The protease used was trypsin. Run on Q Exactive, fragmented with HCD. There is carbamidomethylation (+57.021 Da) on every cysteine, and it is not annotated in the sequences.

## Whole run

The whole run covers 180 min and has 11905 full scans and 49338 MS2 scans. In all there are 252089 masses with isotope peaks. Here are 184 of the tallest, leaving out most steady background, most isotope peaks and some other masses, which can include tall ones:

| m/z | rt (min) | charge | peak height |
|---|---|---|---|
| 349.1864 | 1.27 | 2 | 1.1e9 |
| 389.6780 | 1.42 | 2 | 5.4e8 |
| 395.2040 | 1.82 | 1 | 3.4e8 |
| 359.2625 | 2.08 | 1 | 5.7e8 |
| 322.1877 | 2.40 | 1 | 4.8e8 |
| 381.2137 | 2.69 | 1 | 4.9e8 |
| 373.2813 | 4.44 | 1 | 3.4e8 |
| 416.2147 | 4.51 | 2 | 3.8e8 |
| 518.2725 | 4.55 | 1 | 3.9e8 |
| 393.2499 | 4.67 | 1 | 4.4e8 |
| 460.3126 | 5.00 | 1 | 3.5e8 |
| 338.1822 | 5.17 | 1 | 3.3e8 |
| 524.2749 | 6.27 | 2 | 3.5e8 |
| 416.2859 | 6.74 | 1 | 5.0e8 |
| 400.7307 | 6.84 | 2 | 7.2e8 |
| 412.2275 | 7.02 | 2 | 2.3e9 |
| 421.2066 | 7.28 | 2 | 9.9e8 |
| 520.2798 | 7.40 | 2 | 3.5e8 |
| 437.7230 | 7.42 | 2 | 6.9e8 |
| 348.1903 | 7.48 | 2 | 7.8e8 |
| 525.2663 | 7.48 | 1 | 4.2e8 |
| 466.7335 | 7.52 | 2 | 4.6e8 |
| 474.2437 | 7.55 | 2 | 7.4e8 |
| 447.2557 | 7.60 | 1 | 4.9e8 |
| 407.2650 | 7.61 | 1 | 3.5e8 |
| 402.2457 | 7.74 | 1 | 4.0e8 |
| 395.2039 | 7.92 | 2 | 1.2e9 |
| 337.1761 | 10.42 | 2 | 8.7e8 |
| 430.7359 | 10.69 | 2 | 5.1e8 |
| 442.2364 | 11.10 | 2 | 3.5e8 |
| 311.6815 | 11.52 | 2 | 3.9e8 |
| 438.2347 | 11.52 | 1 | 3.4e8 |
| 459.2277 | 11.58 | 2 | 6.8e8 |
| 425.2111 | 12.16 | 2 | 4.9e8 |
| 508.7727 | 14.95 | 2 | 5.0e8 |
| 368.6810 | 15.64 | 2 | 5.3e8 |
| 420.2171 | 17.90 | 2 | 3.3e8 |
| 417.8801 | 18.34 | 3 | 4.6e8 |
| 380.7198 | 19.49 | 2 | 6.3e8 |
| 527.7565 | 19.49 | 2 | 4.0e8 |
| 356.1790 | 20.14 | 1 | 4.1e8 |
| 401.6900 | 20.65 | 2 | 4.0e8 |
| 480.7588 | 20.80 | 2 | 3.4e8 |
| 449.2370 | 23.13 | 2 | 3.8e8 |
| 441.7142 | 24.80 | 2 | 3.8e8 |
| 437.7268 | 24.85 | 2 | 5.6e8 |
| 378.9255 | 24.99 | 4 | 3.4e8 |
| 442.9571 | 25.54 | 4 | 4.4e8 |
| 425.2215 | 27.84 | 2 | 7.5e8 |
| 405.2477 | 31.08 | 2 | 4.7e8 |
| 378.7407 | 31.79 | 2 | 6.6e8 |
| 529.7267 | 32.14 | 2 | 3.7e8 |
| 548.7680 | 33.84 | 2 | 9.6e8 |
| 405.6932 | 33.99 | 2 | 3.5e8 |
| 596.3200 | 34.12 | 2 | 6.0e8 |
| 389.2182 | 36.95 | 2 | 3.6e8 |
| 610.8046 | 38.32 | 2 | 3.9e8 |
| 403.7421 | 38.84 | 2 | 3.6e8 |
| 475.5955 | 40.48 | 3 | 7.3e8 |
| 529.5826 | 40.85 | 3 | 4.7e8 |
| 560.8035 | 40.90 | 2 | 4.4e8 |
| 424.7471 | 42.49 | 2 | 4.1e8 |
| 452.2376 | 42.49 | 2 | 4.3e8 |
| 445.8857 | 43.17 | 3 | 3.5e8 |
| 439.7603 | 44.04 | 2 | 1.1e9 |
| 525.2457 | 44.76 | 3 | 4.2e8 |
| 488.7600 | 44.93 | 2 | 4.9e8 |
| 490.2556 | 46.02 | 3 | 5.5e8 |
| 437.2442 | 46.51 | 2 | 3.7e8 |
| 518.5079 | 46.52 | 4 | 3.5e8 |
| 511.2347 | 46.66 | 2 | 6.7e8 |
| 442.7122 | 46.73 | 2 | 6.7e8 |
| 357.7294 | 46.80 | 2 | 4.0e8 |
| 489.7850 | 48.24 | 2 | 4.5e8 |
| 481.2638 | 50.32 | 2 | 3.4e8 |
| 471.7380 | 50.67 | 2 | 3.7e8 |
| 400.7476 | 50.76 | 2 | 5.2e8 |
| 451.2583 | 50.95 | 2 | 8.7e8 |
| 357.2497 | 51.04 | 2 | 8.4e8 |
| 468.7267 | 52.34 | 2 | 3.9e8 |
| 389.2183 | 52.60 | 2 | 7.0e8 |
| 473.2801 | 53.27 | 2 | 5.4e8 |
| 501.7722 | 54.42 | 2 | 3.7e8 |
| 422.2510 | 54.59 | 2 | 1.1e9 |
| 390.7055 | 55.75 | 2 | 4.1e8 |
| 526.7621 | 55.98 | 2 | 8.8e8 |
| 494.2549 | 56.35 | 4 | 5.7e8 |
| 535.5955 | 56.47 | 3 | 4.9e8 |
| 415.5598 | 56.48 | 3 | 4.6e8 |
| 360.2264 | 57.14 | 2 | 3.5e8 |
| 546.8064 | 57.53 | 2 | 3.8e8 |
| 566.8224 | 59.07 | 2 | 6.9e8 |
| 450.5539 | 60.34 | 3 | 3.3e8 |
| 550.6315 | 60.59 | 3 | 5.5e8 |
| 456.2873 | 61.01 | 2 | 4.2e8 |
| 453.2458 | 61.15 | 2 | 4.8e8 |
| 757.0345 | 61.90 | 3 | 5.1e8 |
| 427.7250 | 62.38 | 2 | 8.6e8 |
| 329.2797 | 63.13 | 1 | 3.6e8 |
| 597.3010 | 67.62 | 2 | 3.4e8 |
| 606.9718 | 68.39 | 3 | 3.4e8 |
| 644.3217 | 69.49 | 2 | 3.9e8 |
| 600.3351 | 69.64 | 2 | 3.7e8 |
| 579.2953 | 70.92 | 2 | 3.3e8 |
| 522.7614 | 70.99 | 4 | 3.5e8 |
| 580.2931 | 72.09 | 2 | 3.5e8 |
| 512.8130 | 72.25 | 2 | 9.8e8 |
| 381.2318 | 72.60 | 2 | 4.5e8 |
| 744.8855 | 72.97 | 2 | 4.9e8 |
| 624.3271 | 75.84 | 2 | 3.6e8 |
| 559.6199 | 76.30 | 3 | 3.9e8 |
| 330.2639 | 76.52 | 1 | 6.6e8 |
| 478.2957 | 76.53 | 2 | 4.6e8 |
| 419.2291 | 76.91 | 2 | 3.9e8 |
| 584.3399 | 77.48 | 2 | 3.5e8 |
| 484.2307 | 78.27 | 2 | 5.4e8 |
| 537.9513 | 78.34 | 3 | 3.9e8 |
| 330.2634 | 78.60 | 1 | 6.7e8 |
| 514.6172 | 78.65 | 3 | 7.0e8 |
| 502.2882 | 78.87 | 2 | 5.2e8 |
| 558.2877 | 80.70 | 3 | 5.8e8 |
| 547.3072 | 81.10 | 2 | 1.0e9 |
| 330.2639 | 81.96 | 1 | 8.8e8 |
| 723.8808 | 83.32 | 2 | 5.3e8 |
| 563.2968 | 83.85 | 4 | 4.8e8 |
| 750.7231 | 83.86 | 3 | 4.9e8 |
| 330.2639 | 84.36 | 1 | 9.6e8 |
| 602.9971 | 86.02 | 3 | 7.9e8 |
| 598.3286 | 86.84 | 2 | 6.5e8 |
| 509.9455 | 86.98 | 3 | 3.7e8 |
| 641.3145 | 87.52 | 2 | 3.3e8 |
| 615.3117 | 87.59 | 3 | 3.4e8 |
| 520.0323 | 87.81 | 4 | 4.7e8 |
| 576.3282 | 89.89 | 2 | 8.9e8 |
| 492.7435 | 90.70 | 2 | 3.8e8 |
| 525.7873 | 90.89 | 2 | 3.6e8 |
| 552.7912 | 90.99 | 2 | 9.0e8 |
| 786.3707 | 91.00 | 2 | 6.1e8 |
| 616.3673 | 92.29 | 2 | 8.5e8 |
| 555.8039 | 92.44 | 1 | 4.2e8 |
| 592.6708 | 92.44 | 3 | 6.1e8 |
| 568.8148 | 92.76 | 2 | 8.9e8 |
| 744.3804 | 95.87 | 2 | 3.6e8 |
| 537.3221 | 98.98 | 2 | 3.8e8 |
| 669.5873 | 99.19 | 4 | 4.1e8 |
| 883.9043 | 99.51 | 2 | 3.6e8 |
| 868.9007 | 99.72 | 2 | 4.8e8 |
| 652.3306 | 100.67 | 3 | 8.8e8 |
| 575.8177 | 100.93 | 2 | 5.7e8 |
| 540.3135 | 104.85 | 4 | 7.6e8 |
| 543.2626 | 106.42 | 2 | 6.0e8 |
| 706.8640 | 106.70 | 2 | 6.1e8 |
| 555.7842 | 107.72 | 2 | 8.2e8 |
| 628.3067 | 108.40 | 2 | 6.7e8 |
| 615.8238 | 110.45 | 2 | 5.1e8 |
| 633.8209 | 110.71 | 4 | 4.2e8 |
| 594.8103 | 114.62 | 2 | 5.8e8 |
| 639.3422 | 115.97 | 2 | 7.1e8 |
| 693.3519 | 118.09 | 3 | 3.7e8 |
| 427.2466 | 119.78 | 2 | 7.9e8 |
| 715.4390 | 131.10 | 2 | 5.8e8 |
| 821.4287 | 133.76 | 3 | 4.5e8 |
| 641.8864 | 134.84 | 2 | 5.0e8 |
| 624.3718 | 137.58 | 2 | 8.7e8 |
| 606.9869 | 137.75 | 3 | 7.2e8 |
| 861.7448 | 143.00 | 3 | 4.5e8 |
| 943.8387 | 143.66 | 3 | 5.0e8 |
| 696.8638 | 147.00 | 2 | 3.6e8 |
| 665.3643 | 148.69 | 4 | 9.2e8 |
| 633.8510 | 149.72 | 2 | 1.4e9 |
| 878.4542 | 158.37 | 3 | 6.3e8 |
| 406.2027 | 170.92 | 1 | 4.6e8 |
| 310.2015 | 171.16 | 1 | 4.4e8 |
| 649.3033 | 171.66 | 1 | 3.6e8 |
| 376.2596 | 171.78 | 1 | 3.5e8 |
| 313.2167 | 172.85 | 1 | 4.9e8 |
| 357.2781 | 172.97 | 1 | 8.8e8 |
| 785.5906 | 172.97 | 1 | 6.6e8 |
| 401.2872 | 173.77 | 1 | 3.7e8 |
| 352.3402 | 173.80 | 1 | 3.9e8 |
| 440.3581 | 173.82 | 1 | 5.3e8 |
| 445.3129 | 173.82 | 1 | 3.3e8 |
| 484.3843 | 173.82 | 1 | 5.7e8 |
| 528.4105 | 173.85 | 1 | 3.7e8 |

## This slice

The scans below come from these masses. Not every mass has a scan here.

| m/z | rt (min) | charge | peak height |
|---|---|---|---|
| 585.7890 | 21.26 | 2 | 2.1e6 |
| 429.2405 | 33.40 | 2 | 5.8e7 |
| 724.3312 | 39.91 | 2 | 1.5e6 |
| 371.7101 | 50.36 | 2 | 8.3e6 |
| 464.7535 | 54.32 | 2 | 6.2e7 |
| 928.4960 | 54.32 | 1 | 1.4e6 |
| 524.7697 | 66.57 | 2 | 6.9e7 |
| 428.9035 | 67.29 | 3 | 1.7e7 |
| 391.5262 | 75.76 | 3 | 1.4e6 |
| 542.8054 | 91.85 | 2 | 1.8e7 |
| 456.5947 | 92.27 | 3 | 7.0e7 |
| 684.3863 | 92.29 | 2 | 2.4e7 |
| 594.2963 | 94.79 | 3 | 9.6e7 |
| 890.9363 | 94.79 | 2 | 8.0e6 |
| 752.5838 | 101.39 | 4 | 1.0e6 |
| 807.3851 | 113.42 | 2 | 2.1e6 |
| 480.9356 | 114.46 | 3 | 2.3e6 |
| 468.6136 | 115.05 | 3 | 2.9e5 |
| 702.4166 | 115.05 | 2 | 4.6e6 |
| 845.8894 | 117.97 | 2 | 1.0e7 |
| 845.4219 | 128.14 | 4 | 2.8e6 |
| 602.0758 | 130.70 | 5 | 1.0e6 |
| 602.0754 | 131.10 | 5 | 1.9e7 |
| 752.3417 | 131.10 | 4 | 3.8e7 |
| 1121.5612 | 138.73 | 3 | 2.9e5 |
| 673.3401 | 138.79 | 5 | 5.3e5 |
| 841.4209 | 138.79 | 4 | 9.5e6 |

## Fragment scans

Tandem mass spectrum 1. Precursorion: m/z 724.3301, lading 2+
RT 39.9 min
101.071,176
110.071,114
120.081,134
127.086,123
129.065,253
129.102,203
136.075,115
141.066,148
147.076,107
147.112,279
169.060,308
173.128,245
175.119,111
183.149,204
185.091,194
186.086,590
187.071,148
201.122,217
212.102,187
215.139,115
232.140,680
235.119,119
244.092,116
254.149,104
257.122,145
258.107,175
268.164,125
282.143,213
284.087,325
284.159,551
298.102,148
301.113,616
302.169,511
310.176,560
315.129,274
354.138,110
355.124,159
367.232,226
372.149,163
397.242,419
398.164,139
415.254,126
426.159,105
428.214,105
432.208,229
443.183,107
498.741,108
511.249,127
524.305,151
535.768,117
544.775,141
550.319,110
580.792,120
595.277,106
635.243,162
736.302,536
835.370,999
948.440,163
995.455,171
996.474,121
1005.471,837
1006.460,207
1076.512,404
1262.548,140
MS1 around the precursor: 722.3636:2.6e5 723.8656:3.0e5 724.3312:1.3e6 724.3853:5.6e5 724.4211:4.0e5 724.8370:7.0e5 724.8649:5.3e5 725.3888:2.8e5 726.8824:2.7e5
Sequence: GQDAAGIVTCQDGR (near certain)
Explained peaks:
101.071  immonium Q
129.065  int AG
169.060  b2-NH3
173.128  int VT-CO
175.119  y1
186.086  b2
187.071  int DA
201.122  int VT
232.140  y2
244.092  int QD
258.107  int DAA
284.087  b3-NH3
301.113  b3
315.129  int QDA
354.138  b4-H2O
355.124  b4-NH3
372.149  b4
426.159  b5-NH3
443.183  b5
595.277  b7-H2O
736.302  y6
835.370  y7
1005.471  y9
1076.512  y10

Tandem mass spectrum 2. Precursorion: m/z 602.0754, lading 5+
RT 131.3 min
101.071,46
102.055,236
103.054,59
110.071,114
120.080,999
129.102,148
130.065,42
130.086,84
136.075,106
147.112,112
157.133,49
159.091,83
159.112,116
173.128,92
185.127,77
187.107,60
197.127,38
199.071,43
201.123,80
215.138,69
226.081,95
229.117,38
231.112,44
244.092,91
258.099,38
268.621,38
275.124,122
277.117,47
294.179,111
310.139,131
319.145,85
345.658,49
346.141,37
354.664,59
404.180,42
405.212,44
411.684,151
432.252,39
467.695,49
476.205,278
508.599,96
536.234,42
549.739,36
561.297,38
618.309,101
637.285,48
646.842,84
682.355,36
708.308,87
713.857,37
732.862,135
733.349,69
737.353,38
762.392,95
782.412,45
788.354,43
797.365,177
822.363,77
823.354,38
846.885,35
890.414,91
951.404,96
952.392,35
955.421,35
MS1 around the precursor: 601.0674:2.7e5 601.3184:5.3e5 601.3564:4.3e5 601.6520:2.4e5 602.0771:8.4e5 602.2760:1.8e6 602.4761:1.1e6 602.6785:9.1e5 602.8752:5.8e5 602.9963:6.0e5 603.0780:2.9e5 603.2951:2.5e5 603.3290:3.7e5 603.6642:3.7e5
Sequence: HHFNTANEFESVENDLRNDWEQFK (near certain)
Explained peaks:
101.071  immonium Q
102.055  immonium E
110.071  immonium H
120.080  immonium F
129.102  y1-H2O
130.086  y1-NH3
147.112  y1
159.091  immonium W
159.112  int SV-CO
187.107  int SV
201.123  int VE-CO
226.081  int NE-H2O
229.117  int VE
244.092  int NE
268.621  b4^2
275.124  b2
277.117  int EF
294.179  y2
310.139  b5-H2O^2
319.145  b5^2
345.658  b6-H2O^2
354.664  b6^2
404.180  b3-H2O
405.212  y3-NH3
411.684  b7^2
467.695  b8-NH3^2
476.205  b8^2
536.234  b4
549.739  b9^2
618.309  y9^2
637.285  b5
737.353  y5
788.354  y12-H2O^2
797.365  y12^2
822.363  b7
890.414  y14^2
951.404  b8

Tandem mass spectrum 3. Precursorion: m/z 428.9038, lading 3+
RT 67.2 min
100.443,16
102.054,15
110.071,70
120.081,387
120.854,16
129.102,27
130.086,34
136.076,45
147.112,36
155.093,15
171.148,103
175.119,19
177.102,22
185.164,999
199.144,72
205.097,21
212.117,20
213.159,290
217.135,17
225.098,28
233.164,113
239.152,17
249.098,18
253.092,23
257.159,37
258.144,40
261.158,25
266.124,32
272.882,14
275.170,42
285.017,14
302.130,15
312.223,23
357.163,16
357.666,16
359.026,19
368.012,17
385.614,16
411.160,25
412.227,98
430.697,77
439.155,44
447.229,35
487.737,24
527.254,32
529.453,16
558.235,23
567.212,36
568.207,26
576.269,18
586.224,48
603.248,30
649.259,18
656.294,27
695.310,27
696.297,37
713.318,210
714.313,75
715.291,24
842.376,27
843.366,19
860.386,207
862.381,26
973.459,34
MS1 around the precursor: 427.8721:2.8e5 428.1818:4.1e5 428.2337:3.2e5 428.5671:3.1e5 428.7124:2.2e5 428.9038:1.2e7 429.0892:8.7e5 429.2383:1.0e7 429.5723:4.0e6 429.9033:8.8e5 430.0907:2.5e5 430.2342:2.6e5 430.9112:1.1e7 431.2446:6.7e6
Sequence: LVVLFGEDHQK (near certain)
Explained peaks:
102.054  immonium E
110.071  immonium H
120.081  immonium F
129.102  y1-H2O
130.086  y1-NH3
147.112  y1
171.148  int VV-CO
177.102  int FG-CO
185.164  a2
199.144  int VV
205.097  int FG
213.159  b2
225.098  int DH-CO
233.164  int LF-CO
253.092  int DH
257.159  y2-H2O
258.144  y2-NH3
261.158  int LF
266.124  int HQ
275.170  y2
312.223  b3
357.163  y6^2
412.227  y3
430.697  y7^2
439.155  int GEDH
527.254  y4
656.294  y5
695.310  y6-H2O
696.297  y6-NH3
713.318  y6
842.376  y7-H2O
843.366  y7-NH3
860.386  y7

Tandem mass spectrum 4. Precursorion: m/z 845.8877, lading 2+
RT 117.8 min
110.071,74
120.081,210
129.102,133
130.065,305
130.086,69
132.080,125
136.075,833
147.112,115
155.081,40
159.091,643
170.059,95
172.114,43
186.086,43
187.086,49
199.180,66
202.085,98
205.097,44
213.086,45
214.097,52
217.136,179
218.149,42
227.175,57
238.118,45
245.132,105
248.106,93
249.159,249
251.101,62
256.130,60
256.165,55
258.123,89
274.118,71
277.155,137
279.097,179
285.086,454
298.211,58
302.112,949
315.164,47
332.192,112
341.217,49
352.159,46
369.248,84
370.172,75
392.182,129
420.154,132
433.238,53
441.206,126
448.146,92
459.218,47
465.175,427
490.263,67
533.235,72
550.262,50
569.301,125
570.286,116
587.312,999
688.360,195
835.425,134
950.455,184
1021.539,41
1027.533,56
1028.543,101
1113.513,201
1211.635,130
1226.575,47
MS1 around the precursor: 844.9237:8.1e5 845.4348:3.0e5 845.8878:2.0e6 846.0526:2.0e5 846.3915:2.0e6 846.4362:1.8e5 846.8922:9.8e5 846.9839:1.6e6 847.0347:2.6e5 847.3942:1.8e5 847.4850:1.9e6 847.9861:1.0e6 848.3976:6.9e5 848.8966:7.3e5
Sequence: WDYLYDFTPGTNAK (near certain)
Explained peaks:
120.081  immonium F
129.102  y1-H2O
130.086  y1-NH3
136.075  immonium Y
147.112  y1
155.081  int PG
159.091  immonium W
186.086  int NA
218.149  y2
238.118  int TPG-H2O
249.159  int YL-CO
251.101  int DY-CO
256.130  int TPG
274.118  a2
277.155  int YL
279.097  int DY
302.112  b2
315.164  y3-NH3
332.192  y3
370.172  int PGTN
392.182  int DYL
433.238  y4
441.206  int PGTNA
465.175  b3
490.263  y5
569.301  y6-H2O
570.286  y6-NH3
587.312  y6
688.360  y7
835.425  y8
950.455  y9
1113.513  y10

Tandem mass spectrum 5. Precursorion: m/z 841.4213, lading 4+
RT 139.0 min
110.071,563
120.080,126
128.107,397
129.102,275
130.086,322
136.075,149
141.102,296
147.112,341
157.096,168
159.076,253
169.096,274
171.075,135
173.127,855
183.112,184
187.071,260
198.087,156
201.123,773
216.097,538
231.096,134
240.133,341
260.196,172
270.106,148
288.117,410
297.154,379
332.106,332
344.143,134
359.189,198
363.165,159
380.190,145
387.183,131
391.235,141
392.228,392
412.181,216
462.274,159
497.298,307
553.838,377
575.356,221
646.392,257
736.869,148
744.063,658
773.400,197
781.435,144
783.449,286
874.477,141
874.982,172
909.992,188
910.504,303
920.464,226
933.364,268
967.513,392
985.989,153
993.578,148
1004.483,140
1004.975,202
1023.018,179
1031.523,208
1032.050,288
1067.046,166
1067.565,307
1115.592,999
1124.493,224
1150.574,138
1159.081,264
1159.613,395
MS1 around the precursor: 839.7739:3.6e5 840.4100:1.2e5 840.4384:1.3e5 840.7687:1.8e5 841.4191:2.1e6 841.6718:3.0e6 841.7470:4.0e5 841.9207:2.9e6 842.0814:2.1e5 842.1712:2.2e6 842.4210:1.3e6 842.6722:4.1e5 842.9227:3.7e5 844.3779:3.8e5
Sequence: VTGETNTDDLSPAQDAWSRPDIPLHALAMLK (near certain)
Explained peaks:
110.071  immonium H
129.102  y1-H2O
130.086  y1-NH3
141.102  int PA-CO
147.112  y1
159.076  int TG
169.096  int PA
173.127  a2
183.112  b2-H2O
187.071  int GE
198.087  int TN-H2O
201.123  b2
216.097  int TN
231.096  int ET
240.133  b3-H2O
260.196  y2
270.106  int TGE-H2O
288.117  int TGE
297.154  int PAQ
332.106  int TDD
344.143  int DDL
359.189  a4
387.183  b4
391.235  y3
392.228  y7^2
412.181  int PAQD
462.274  y4
497.298  y9^2
553.838  y10^2
575.356  y5
646.392  y6
744.063  y20^3
781.435  y14^2
783.449  y7
874.477  y15^2
874.982  y15^2 13C
909.992  y16^2
933.364  b9
967.513  y17^2
993.578  y9
1023.018  y18-NH3^2
1031.523  y18^2
1067.046  y19^2
1115.592  y20^2
1150.574  y21-NH3^2
1159.081  y21^2

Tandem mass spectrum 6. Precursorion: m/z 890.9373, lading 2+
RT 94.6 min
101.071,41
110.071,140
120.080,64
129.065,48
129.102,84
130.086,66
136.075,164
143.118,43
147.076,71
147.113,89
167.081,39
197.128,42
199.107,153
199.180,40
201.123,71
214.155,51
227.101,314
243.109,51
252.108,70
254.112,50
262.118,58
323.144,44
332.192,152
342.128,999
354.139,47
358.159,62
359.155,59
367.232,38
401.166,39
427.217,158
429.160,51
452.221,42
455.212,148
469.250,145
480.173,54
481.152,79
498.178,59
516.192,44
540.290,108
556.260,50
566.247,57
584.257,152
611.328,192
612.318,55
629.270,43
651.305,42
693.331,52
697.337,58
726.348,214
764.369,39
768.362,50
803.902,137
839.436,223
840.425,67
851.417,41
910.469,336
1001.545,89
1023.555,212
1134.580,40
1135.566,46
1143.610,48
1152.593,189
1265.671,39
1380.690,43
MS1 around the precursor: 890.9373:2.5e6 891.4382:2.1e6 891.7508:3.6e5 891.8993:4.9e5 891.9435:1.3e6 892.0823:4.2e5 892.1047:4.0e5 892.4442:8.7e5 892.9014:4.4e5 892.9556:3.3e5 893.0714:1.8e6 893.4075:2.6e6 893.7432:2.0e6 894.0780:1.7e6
Sequence: SSPEDIELALDAAHNAK (near certain)
Explained peaks:
110.071  immonium H
129.102  y1-H2O
130.086  y1-NH3
147.076  a2
147.113  y1
199.107  int PE-CO
201.123  y2-NH3
227.101  int PE
252.108  int HN
254.112  b3-H2O
323.144  int AHN
332.192  y3
342.128  int PED
358.159  int EDI
401.166  b4
429.160  int SPED
452.221  y4-NH3
455.212  int PEDI
469.250  y4
498.178  b5-H2O
516.192  b5
540.290  y5
584.257  int PEDIE
611.328  y6
629.270  b6
697.337  int PEDIEL
726.348  y7
803.902  y15^2
839.436  y8
910.469  y9
1023.555  y10
1134.580  y11-H2O
1135.566  y11-NH3
1152.593  y11
1265.671  y12
1380.690  y13

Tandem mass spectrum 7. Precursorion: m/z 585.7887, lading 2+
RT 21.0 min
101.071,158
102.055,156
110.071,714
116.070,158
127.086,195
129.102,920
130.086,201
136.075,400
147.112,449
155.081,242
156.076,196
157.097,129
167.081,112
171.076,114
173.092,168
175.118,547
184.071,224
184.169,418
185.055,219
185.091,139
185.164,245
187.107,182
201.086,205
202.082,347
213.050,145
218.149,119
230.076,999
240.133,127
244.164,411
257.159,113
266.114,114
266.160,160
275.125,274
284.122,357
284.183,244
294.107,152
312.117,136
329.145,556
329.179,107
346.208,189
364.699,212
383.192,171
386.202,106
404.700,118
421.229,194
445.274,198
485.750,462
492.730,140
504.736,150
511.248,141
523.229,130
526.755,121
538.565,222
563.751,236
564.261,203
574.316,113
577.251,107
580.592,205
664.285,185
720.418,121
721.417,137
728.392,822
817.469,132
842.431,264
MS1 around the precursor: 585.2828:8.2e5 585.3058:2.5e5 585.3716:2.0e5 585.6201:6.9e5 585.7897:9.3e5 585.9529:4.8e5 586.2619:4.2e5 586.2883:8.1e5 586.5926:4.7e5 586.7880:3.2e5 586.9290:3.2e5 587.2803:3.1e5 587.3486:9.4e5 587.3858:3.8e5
Sequence: NDVNPGEVQAK (near certain)
Explained peaks:
101.071  immonium Q
102.055  immonium E
129.102  y1-H2O
130.086  y1-NH3
147.112  y1
202.082  a2
213.050  b2-NH3
218.149  y2
230.076  b2
266.114  int PGE-H2O
284.122  int PGE
312.117  b3-NH3
329.145  b3
329.179  y3-NH3
346.208  y3
364.699  y7^2
383.192  int PGEV
445.274  y4
511.248  int PGEVQ
574.316  y5
728.392  y7
842.431  y8

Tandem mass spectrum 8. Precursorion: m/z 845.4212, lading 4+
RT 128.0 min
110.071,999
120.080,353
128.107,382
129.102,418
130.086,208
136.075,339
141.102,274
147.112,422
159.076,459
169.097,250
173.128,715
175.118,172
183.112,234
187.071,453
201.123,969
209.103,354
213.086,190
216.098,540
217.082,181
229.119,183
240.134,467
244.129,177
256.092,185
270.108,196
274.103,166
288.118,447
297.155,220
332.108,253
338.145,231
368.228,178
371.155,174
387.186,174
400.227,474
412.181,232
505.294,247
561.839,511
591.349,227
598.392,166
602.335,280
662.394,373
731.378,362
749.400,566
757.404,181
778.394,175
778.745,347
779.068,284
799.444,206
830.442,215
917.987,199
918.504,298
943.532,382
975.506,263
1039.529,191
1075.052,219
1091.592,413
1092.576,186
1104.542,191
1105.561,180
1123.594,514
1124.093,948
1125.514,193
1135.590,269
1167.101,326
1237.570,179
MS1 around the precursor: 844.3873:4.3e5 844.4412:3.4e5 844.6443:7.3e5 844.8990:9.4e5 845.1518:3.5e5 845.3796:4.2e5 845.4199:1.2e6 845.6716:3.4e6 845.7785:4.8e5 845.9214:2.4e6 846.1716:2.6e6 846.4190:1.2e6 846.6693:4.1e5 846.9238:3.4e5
Against scan 5, this peptide measures about 16.00 Da heavier. The peaks in common include that scan's b2, b4 and y1. Moved by the same mass, divided by the ion's charge: scan 5's y5 to 591.349, y6 to 662.394, y7 to 799.444, y7^2 to 400.227, y9^2 to 505.294.
Sequence: VTGETNTDDLSPAQDAWSRPDIPLHALAM[Oxidation]LK (very likely)
Explained peaks:
110.071  immonium H
129.102  y1-H2O
130.086  y1-NH3
141.102  int PA-CO
147.112  y1
159.076  int TG
169.097  int PA
173.128  a2
183.112  b2-H2O
187.071  int GE
201.123  b2
209.103  int HA
213.086  int PD
216.098  int TN
217.082  int TD
229.119  int DL
240.134  b3-H2O
270.108  int TGE-H2O
288.118  int TGE
297.155  int PAQ
332.108  int TDD
368.228  y7-CH4SO^2
387.186  b4
400.227  y7^2
412.181  int PAQD
505.294  y9^2
561.839  y10^2
591.349  y5
598.392  y6-CH4SO
662.394  y6
749.400  y20^3
778.394  y21^3
799.444  y7
917.987  y16^2
975.506  y17^2
1039.529  y18^2
1075.052  y19^2
1091.592  y20-CH4SO^2
1123.594  y20^2
1124.093  y20^2 13C
1167.101  y21^2

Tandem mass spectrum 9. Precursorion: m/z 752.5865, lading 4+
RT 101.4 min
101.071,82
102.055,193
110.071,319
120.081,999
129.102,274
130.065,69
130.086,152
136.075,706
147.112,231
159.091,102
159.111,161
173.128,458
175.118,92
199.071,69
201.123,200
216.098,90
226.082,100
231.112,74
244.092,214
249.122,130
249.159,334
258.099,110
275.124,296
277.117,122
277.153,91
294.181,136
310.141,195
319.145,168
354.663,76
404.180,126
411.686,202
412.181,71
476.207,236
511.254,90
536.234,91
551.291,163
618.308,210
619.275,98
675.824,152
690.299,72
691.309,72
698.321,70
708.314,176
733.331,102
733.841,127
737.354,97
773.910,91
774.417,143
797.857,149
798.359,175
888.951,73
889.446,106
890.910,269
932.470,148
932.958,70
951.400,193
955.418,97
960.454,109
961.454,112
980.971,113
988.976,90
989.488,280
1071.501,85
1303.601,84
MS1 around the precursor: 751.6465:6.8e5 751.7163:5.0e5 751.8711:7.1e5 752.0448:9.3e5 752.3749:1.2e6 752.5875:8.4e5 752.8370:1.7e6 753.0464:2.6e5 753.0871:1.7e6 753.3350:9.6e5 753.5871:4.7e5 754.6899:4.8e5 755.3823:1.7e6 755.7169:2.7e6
Compared with scan 2, the neutral mass is about 0.98 Da heavier. Shared peaks include that scan's b6^2, b7^2, b8, b8^2, y1, y2, y5 and y9^2. Shifted by that mass, divided by the ion's charge: scan 2's y12^2 to 797.857, y14^2 to 890.910.
Sequence: HHFNTANEFESVEN[Deamidated]DLRNDWEQFK (very likely)
Explained peaks:
101.071  immonium Q
102.055  immonium E
110.071  immonium H
120.081  immonium F
129.102  y1-H2O
130.086  y1-NH3
147.112  y1
159.091  immonium W
216.098  int NT
226.082  int NE-H2O
244.092  int NE
249.122  int EF-CO
275.124  b2
277.117  int EF
277.153  y2-NH3
294.181  y2
310.141  b5-H2O^2
319.145  b5^2
354.663  b6^2
404.180  b3-H2O
411.686  b7^2
476.207  b8^2
536.234  b4
551.291  y4
618.308  y9^2
619.275  b5-H2O
675.824  y10^2
690.299  b6-H2O
708.314  b6
733.331  y11^2
737.354  y5
797.857  y12^2
798.359  y12^2 13C
890.910  y14^2
951.400  b8
955.418  y15^2

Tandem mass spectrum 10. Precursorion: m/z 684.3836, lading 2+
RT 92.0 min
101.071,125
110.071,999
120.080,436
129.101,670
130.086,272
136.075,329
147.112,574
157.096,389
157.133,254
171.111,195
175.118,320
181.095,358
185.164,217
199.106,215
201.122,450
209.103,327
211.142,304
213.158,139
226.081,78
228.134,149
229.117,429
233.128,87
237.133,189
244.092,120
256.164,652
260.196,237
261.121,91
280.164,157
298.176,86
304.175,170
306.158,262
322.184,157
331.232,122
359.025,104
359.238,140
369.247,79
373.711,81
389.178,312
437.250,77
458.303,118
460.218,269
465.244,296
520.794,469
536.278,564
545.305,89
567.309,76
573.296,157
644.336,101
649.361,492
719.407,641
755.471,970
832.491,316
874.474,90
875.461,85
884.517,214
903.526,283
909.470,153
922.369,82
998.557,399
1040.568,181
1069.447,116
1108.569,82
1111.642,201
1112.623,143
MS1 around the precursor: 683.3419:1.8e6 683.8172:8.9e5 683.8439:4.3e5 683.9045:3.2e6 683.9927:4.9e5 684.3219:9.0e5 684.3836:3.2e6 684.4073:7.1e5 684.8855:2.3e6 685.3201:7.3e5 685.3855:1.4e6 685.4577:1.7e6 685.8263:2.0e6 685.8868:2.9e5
Sequence: DLVHAIPYQAIK (near certain)
Explained peaks:
101.071  immonium Q
110.071  immonium H
129.101  y1-H2O
130.086  y1-NH3
136.075  immonium Y
147.112  y1
185.164  int LV-CO
201.122  a2
209.103  int HA
211.142  int IP
213.158  int LV
229.117  b2
233.128  int PY-CO
237.133  int VH
260.196  y2
261.121  int PY
322.184  int HAI
331.232  y3
373.711  b7^2
389.178  int PYQ
437.250  a4
460.218  int PYQA
465.244  b4
520.794  y9^2
536.278  b5
573.296  int PYQAI
649.361  b6
719.407  y6
832.491  y7
903.526  y8
909.470  b8
1108.569  b10

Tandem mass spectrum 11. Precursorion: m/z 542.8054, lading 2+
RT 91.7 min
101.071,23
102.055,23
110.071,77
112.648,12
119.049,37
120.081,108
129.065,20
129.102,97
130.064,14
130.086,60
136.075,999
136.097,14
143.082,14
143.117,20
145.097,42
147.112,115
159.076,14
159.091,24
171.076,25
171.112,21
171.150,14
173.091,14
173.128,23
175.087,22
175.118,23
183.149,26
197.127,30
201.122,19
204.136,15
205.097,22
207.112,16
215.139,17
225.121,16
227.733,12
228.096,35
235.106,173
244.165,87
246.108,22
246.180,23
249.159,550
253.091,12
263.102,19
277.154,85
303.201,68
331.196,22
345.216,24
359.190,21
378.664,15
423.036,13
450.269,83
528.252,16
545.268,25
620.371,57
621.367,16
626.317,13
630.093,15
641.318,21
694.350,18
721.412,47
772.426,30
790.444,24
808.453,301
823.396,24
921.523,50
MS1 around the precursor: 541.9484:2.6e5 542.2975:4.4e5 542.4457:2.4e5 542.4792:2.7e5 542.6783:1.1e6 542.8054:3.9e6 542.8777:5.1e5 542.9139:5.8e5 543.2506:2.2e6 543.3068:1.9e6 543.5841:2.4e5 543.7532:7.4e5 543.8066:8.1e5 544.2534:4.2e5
Sequence: YLSTGLFGVK (near certain)
Explained peaks:
120.081  immonium F
129.102  y1-H2O
130.086  y1-NH3
136.075  immonium Y
143.117  int GL-CO
147.112  y1
159.076  int TG
171.112  int GL
173.128  int LS-CO
201.122  int LS
205.097  int FG
228.096  int STG-H2O
246.108  int STG
246.180  y2
249.159  a2
277.154  b2
303.201  y3
359.190  int LSTG
450.269  y4
620.371  y6
790.444  y8-H2O
808.453  y8

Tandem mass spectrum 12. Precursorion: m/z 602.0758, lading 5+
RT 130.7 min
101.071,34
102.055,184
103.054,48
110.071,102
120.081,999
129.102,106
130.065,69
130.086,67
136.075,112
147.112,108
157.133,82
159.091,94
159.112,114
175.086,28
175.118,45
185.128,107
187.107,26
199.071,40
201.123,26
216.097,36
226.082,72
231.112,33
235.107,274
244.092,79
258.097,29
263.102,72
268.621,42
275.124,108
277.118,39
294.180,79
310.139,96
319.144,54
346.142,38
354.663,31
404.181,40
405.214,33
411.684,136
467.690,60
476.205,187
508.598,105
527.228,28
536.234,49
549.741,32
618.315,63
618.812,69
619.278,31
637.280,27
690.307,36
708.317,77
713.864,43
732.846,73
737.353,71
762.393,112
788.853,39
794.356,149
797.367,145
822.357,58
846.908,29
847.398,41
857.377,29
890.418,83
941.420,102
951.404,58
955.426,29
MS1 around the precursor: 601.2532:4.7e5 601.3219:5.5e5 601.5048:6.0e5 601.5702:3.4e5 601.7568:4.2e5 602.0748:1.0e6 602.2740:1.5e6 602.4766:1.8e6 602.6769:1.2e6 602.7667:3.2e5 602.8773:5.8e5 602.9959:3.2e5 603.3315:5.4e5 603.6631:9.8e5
Same precursor as scan 2. Shared peaks include scan 2's b8^2, b9^2, y1, y2, y5, y9^2, y12^2 and y14^2.
Sequence: HHFNTANEFESVENDLRNDWEQFK (near certain)
Explained peaks:
101.071  immonium Q
102.055  immonium E
110.071  immonium H
120.081  immonium F
129.102  y1-H2O
130.086  y1-NH3
147.112  y1
159.091  immonium W
159.112  int SV-CO
187.107  int SV
216.097  int NT
226.082  int NE-H2O
244.092  int NE
268.621  b4^2
275.124  b2
277.118  int EF
294.180  y2
310.139  b5-H2O^2
319.144  b5^2
354.663  b6^2
404.181  b3-H2O
405.214  y3-NH3
411.684  b7^2
467.690  b8-NH3^2
476.205  b8^2
536.234  b4
549.741  b9^2
618.315  y9^2
618.812  y9^2 13C
619.278  b5-H2O
637.280  b5
690.307  b6-H2O
708.317  b6
732.846  y11^2
737.353  y5
788.853  y12-NH3^2
797.367  y12^2
822.357  b7
846.908  y13^2
890.418  y14^2
951.404  b8

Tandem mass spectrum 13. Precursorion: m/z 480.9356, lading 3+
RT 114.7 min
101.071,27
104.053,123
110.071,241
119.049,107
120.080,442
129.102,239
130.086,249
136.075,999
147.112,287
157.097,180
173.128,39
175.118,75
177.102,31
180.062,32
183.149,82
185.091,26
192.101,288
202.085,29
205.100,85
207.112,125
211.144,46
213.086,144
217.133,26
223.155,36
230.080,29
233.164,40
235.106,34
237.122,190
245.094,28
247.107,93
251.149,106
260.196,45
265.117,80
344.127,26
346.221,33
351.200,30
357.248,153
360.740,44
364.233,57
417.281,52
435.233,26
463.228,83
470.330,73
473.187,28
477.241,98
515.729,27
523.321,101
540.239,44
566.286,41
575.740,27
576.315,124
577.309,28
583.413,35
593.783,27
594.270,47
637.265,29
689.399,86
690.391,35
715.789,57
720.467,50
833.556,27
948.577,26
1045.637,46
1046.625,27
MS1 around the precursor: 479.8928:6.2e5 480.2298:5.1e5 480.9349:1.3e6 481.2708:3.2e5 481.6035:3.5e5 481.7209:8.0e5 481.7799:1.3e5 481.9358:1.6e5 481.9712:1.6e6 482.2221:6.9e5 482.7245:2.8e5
Sequence: YTMPDIHILPIK (toss-up); alternatively YTMPDIHILPLK (toss-up)
Explained peaks under the best match:
104.053  immonium M
110.071  immonium H
129.102  y1-H2O
130.086  y1-NH3
136.075  immonium Y
147.112  y1
183.149  int LP-CO
185.091  int PD-CO
211.144  int LP
213.086  int PD
223.155  int IH-CO
237.122  a2
247.107  b2-H2O
251.149  int IH
260.196  y2
265.117  b2
344.127  int MPD
357.248  y3
360.740  y6^2
364.233  int IHI
417.281  y7^2
463.228  int PDIH
470.330  y4
523.321  y9^2
576.315  int PDIHI
583.413  y5
689.399  int PDIHIL
720.467  y6
833.556  y7
948.577  y8
1045.637  y9

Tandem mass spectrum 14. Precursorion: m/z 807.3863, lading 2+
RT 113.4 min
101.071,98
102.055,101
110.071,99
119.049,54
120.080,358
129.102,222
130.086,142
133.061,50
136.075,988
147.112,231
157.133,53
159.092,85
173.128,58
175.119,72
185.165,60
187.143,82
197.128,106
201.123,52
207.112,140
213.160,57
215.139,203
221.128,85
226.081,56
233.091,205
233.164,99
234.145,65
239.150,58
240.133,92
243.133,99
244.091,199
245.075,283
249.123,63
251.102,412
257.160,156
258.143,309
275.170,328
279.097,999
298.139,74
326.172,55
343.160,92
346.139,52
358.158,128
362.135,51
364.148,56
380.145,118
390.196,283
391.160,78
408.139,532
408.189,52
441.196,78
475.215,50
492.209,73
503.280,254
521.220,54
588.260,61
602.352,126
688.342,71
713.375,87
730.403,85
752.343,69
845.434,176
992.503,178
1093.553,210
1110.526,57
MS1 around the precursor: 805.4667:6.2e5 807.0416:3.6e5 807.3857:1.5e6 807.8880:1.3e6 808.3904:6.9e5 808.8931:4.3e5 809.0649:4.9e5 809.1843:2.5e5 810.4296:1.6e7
Sequence: YDELTFDQVLDQK (near certain)
Explained peaks:
101.071  immonium Q
102.055  immonium E
120.080  immonium F
129.102  y1-H2O
130.086  y1-NH3
136.075  immonium Y
147.112  y1
185.165  int VL-CO
187.143  int LT-CO
197.128  int LT-H2O
213.160  int VL
215.139  int LT
221.128  int TF-CO
243.133  int EL
244.091  int DQ
245.075  int DE
249.123  int TF
251.102  a2
257.160  y2-H2O
258.143  y2-NH3
275.170  y2
279.097  b2
343.160  int DQV
346.139  int TFD-H2O
358.158  int DEL
364.148  int TFD
380.145  a3
390.196  y3
391.160  int FDQ
408.139  b3
492.209  int TFDQ
503.280  y4
521.220  b4
602.352  y5
713.375  y6-NH3
730.403  y6
845.434  y7
992.503  y8
1093.553  y9

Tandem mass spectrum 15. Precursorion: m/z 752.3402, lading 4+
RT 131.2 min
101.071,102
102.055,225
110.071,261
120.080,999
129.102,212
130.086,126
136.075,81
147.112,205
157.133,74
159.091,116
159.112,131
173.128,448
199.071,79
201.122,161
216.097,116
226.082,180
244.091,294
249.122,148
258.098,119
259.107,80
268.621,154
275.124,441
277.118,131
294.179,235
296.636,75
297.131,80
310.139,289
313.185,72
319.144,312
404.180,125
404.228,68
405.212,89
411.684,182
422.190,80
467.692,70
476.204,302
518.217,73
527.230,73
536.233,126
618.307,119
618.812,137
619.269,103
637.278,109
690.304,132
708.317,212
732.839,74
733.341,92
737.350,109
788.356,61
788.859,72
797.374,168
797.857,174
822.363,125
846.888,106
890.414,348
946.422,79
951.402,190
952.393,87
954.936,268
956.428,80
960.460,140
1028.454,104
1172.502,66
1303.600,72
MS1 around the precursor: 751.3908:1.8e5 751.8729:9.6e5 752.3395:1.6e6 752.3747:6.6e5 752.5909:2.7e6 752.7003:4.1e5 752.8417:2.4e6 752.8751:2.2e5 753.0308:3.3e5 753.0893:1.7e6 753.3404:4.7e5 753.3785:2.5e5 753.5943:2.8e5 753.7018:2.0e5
Same neutral mass as scan 2, in a different charge state and at about the same time. The peaks in common include scan 2's b8, b8^2, y1, y2, y5, y9^2, y12^2 and y14^2.
Sequence: HHFNTANEFESVENDLRNDWEQFK (near certain)
Explained peaks:
101.071  immonium Q
102.055  immonium E
110.071  immonium H
120.080  immonium F
129.102  y1-H2O
130.086  y1-NH3
147.112  y1
159.091  immonium W
216.097  int NT
226.082  int NE-H2O
244.091  int NE
249.122  int EF-CO
259.107  int EF-H2O
268.621  b4^2
275.124  b2
277.118  int EF
294.179  y2
310.139  b5-H2O^2
319.144  b5^2
404.180  b3-H2O
404.228  y3-H2O
405.212  y3-NH3
411.684  b7^2
422.190  b3
467.692  b8-NH3^2
476.204  b8^2
518.217  b4-H2O
536.233  b4
618.307  y9^2
618.812  y9^2 13C
619.269  b5-H2O
637.278  b5
690.304  b6-H2O
708.317  b6
732.839  y11^2
733.341  y11^2 13C
737.350  y5
788.356  y12-H2O^2
788.859  y12-NH3^2
797.374  y12^2
822.363  b7
846.888  y13^2
890.414  y14^2
946.422  y15-NH3^2
951.402  b8
954.936  y15^2
1028.454  y16^2

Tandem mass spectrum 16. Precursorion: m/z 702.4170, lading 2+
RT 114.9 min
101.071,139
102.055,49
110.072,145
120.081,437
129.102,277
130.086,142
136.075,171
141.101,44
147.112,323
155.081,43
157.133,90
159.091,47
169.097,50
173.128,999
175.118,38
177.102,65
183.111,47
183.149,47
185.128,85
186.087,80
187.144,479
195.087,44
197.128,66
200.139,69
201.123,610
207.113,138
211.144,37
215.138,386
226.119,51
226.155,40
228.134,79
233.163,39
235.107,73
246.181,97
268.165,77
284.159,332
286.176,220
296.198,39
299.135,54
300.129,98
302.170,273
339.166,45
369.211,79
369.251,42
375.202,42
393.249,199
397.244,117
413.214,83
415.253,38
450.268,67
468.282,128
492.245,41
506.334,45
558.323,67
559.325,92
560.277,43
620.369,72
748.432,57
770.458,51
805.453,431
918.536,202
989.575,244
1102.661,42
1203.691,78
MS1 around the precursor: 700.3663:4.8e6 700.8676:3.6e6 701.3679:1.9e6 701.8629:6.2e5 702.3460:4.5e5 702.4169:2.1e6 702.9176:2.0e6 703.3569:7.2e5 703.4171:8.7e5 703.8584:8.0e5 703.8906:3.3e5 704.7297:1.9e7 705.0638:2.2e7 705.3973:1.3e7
Sequence: TVTLALGQNIFVK (near certain)
Explained peaks:
101.071  immonium Q
120.081  immonium F
129.102  y1-H2O
130.086  y1-NH3
147.112  y1
157.133  int LA-CO
173.128  a2
183.111  b2-H2O
185.128  int LA
186.087  int GQ
187.144  int TL-CO
197.128  int TL-H2O
200.139  int NI-CO
201.123  b2
215.138  int TL
228.134  int NI
246.181  y2
268.165  int TLA-H2O
284.159  b3-H2O
286.176  int TLA
300.129  int GQN
302.170  b3
375.202  int NIF
393.249  y3
397.244  b4-H2O
413.214  int LGQN
415.253  b4
468.282  b5-H2O
506.334  y4
620.369  y5
748.432  y6
805.453  y7
918.536  y8
989.575  y9
1102.661  y10

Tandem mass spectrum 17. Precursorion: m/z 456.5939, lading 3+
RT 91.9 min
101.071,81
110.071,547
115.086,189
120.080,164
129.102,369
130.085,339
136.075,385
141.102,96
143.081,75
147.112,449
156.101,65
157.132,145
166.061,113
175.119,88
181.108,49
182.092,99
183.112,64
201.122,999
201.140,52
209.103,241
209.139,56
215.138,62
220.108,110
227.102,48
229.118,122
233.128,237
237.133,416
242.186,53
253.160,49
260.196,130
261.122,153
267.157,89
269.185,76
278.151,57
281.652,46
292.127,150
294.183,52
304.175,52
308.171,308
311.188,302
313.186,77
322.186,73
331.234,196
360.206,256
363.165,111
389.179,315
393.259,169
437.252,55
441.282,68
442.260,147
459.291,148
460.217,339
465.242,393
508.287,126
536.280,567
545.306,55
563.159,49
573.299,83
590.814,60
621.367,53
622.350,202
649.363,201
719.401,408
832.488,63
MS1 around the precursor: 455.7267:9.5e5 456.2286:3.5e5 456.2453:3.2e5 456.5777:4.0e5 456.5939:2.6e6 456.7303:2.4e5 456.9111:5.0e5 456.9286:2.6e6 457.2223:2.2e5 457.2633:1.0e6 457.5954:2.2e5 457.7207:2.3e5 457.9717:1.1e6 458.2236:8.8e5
Same neutral mass as scan 10, at another charge and at about the same time. Shared peaks include that scan's b4, b5, b6, y1, y2, y3, y6 and y7.
Sequence: DLVHAIPYQAIK (near certain)
Explained peaks:
101.071  immonium Q
110.071  immonium H
129.102  y1-H2O
130.085  y1-NH3
136.075  immonium Y
147.112  y1
181.108  int HA-CO
201.122  a2
209.103  int HA
209.139  int VH-CO
229.118  b2
233.128  b4^2
237.133  int VH
242.186  y2-H2O
260.196  y2
261.122  int PY
292.127  int YQ
308.171  int VHA
313.186  int QAI
322.186  int HAI
331.234  y3
360.206  y6^2
363.165  int YQA
389.179  int PYQ
437.252  a4
441.282  y4-H2O
442.260  y4-NH3
459.291  y4
460.217  int PYQA
465.242  b4
508.287  a5
536.280  b5
573.299  int PYQAI
621.367  a6
622.350  y5
649.363  b6
719.401  y6
832.488  y7

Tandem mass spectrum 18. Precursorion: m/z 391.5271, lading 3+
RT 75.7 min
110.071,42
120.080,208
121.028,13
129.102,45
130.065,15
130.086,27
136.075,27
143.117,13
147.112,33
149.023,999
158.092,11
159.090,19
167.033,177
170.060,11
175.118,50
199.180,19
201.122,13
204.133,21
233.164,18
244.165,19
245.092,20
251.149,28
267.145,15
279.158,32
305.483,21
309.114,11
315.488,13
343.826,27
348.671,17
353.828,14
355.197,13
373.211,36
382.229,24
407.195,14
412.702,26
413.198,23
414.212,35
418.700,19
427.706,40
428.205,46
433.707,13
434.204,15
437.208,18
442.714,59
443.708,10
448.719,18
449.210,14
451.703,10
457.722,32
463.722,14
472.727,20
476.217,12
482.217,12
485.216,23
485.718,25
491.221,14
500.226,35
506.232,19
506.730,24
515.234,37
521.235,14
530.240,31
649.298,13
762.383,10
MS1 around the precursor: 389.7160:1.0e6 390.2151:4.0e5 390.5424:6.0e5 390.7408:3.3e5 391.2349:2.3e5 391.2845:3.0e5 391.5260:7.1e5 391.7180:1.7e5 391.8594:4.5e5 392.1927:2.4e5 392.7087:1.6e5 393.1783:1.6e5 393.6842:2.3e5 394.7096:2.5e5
Sequence: no reliable match

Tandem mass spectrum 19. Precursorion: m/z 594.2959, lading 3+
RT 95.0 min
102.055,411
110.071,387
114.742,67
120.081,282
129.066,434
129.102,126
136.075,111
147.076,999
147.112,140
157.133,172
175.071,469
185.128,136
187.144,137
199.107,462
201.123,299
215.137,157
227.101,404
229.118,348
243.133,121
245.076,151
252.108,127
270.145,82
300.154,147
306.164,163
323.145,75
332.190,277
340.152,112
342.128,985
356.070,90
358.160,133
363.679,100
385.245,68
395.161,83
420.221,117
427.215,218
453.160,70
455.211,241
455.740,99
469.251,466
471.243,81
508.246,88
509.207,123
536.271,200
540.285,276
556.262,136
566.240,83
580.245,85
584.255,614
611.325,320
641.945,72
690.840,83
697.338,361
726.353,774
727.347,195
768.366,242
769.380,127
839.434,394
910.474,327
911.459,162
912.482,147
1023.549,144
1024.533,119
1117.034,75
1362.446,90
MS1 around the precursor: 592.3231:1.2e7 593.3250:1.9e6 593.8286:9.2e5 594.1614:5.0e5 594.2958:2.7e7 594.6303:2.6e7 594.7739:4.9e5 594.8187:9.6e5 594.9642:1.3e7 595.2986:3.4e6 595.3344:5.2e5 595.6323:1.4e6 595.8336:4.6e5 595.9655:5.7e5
The same neutral mass as scan 6, at another charge and at about the same time. Recurring here: scan 6's y3, y4, y5, y6, y7, y8, y9 and y10.
Sequence: SSPEDIELALDAAHNAK (near certain)
Explained peaks:
102.055  immonium E
110.071  immonium H
129.102  y1-H2O
147.076  a2
147.112  y1
175.071  b2
201.123  y2-NH3
300.154  int ALD
306.164  y6^2
323.145  int AHN
332.190  y3
340.152  int EDI-H2O
342.128  int PED
358.160  int EDI
363.679  y7^2
420.221  y8^2
455.211  int PEDI
455.740  y9^2
469.251  y4
471.243  int DIEL
536.271  y15^3
540.285  y5
584.255  int PEDIE
611.325  y6
697.338  int PEDIEL
726.353  y7
839.434  y8
910.474  y9
1023.549  y10

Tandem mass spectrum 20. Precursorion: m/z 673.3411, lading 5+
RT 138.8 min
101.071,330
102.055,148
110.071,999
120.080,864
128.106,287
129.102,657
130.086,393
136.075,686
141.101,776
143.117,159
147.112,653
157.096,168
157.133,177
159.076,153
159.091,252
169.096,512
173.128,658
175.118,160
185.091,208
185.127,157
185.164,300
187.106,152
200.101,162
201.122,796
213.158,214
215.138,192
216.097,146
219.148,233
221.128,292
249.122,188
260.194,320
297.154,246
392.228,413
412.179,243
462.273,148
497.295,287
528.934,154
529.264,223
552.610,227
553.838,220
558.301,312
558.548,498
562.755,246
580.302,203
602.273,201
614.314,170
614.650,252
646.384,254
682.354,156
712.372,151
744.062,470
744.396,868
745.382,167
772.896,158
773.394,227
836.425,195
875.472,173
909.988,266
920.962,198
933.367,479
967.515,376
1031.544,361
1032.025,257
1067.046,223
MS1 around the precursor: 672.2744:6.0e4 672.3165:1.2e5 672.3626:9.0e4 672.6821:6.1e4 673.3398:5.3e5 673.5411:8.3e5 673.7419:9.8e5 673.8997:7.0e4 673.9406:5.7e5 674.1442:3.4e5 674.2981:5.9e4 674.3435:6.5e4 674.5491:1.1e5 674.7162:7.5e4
Same neutral mass as scan 5, at another charge and at about the same time. Recurring here: that scan's y7^2, y9^2, y10^2, y16^2, y17^2, y18^2, y19^2 and y20^3.
Sequence: VTGETNTDDLSPAQDAWSRPDIPLHALAMLK (very likely)
Explained peaks:
101.071  immonium Q
102.055  immonium E
110.071  immonium H
129.102  y1-H2O
130.086  y1-NH3
147.112  y1
159.091  immonium W
173.128  a2
201.122  b2
260.194  y2
297.154  int PAQ
392.228  y7^2
412.179  int PAQD
462.273  y4
497.295  y9^2
553.838  y10^2
602.273  b6
646.384  y6
744.062  y20^3
744.396  y20^3 13C
909.988  y16^2
933.367  b9
967.515  y17^2
1031.544  y18^2
1067.046  y19^2

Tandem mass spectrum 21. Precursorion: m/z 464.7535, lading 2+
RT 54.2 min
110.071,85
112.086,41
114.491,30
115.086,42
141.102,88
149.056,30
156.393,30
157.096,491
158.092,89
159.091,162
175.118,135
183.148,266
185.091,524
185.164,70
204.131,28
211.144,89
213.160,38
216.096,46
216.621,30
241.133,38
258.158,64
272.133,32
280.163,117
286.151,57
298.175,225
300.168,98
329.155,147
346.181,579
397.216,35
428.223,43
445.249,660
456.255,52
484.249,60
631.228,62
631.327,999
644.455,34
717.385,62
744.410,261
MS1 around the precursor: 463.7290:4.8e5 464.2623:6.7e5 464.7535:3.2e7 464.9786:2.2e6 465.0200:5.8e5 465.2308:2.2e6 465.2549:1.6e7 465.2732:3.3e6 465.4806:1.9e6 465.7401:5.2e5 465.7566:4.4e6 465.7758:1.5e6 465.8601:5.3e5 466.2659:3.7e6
Sequence: SPIWVGGGR (near certain)
Explained peaks:
112.086  immonium R-NH3
157.096  a2
158.092  y1-NH3
159.091  immonium W
175.118  y1
183.148  int PI-CO
185.091  b2
211.144  int PI
258.158  int WV-CO
272.133  y3-NH3
280.163  b3-H2O
286.151  int WV
298.175  b3
300.168  int IW
329.155  y4-NH3
346.181  y4
428.223  y5-NH3
445.249  y5
456.255  a4
484.249  b4
631.327  y6
744.410  y7

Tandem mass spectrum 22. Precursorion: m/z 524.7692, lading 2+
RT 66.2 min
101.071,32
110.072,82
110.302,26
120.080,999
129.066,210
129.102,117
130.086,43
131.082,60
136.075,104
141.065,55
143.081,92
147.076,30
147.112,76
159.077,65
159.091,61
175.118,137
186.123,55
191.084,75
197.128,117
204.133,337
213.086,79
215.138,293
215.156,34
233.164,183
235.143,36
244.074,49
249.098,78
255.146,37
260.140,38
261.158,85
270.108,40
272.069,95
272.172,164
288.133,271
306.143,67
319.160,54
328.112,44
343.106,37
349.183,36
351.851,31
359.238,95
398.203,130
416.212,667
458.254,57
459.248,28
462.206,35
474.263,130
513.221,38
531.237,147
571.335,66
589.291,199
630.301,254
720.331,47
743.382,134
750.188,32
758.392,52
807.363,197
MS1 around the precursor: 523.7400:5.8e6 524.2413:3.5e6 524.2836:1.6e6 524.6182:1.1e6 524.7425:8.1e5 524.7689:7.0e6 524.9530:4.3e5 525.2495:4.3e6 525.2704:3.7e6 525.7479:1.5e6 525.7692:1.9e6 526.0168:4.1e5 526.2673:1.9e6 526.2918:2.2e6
Sequence: GTFLVDPDGK (near certain)
Explained peaks:
120.080  immonium F
129.102  y1-H2O
130.086  y1-NH3
131.082  a2
141.065  b2-H2O
147.112  y1
159.077  b2
186.123  y2-H2O
204.133  y2
213.086  int DP
233.164  int FL-CO
261.158  int FL
270.108  int PDG
288.133  b3-H2O
306.143  b3
319.160  y3
328.112  int DPD
398.203  y4-H2O
416.212  y4
513.221  y5-H2O
531.237  y5
630.301  y6
743.382  y7

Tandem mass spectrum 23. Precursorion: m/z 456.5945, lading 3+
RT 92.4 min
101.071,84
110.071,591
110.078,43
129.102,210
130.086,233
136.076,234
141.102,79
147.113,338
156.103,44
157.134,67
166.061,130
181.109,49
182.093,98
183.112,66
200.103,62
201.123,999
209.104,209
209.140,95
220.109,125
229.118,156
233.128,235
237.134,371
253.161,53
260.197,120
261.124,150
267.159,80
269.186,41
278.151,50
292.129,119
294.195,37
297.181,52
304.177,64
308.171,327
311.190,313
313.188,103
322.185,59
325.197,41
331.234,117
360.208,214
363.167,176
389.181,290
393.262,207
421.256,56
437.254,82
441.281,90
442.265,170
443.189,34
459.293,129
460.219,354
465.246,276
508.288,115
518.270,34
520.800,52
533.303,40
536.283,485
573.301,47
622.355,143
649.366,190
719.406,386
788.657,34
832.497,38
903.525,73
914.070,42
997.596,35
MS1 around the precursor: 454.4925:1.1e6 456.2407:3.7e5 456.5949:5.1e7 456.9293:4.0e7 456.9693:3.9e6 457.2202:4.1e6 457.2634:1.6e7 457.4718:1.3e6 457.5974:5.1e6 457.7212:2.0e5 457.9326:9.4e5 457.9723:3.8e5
The same precursor as scan 17. The peaks in common include scan 17's y1, y2, y3, y4, y5, y6, y6^2 and y7.
Sequence: DLVHAIPYQAIK (near certain)
Explained peaks:
101.071  immonium Q
110.071  immonium H
129.102  y1-H2O
130.086  y1-NH3
136.076  immonium Y
147.113  y1
181.109  int HA-CO
200.103  int QA
201.123  a2
209.104  int HA
209.140  int VH-CO
229.118  b2
233.128  b4^2
237.134  int VH
260.197  y2
261.124  int PY
292.129  int YQ
308.171  int VHA
313.188  int QAI
322.185  int HAI
331.234  y3
360.208  y6^2
363.167  int YQA
389.181  int PYQ
421.256  int LVHA
437.254  a4
441.281  y4-H2O
442.265  y4-NH3
459.293  y4
460.219  int PYQA
465.246  b4
508.288  a5
518.270  b5-H2O
520.800  y9^2
536.283  b5
573.301  int PYQAI
622.355  y5
649.366  b6
719.406  y6
832.497  y7
903.525  y8

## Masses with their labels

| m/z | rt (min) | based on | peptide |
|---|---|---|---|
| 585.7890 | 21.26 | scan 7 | NDVNPGEVQAK |
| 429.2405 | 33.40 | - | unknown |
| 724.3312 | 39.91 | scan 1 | GQDAAGIVTCQDGR |
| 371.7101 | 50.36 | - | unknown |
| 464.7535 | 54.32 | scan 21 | SPIWVGGGR |
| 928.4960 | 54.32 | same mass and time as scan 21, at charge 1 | SPIWVGGGR |
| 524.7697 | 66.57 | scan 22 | GTFLVDPDGK |
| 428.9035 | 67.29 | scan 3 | LVVLFGEDHQK |
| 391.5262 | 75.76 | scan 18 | unknown |
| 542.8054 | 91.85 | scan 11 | YLSTGLFGVK |
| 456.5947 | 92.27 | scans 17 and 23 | DLVHAIPYQAIK |
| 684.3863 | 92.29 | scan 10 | DLVHAIPYQAIK |
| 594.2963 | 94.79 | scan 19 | SSPEDIELALDAAHNAK |
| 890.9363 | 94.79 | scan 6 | SSPEDIELALDAAHNAK |
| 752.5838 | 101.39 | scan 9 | HHFNTANEFESVEN[Deamidated]DLRNDWEQFK |
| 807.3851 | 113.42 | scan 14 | YDELTFDQVLDQK |
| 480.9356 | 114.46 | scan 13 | YTMPDIHILPIK (I or L uncertain) |
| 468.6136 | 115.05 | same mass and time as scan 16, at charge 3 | TVTLALGQNIFVK |
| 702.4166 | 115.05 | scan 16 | TVTLALGQNIFVK |
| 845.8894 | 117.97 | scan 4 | WDYLYDFTPGTNAK |
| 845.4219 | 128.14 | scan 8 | VTGETNTDDLSPAQDAWSRPDIPLHALAM[Oxidation]LK |
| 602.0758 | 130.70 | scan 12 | HHFNTANEFESVENDLRNDWEQFK |
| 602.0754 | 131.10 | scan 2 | HHFNTANEFESVENDLRNDWEQFK |
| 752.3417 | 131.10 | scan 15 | HHFNTANEFESVENDLRNDWEQFK |
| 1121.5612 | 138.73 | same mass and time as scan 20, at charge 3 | VTGETNTDDLSPAQDAWSRPDIPLHALAMLK |
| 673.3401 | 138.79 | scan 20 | VTGETNTDDLSPAQDAWSRPDIPLHALAMLK |
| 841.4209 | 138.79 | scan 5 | VTGETNTDDLSPAQDAWSRPDIPLHALAMLK |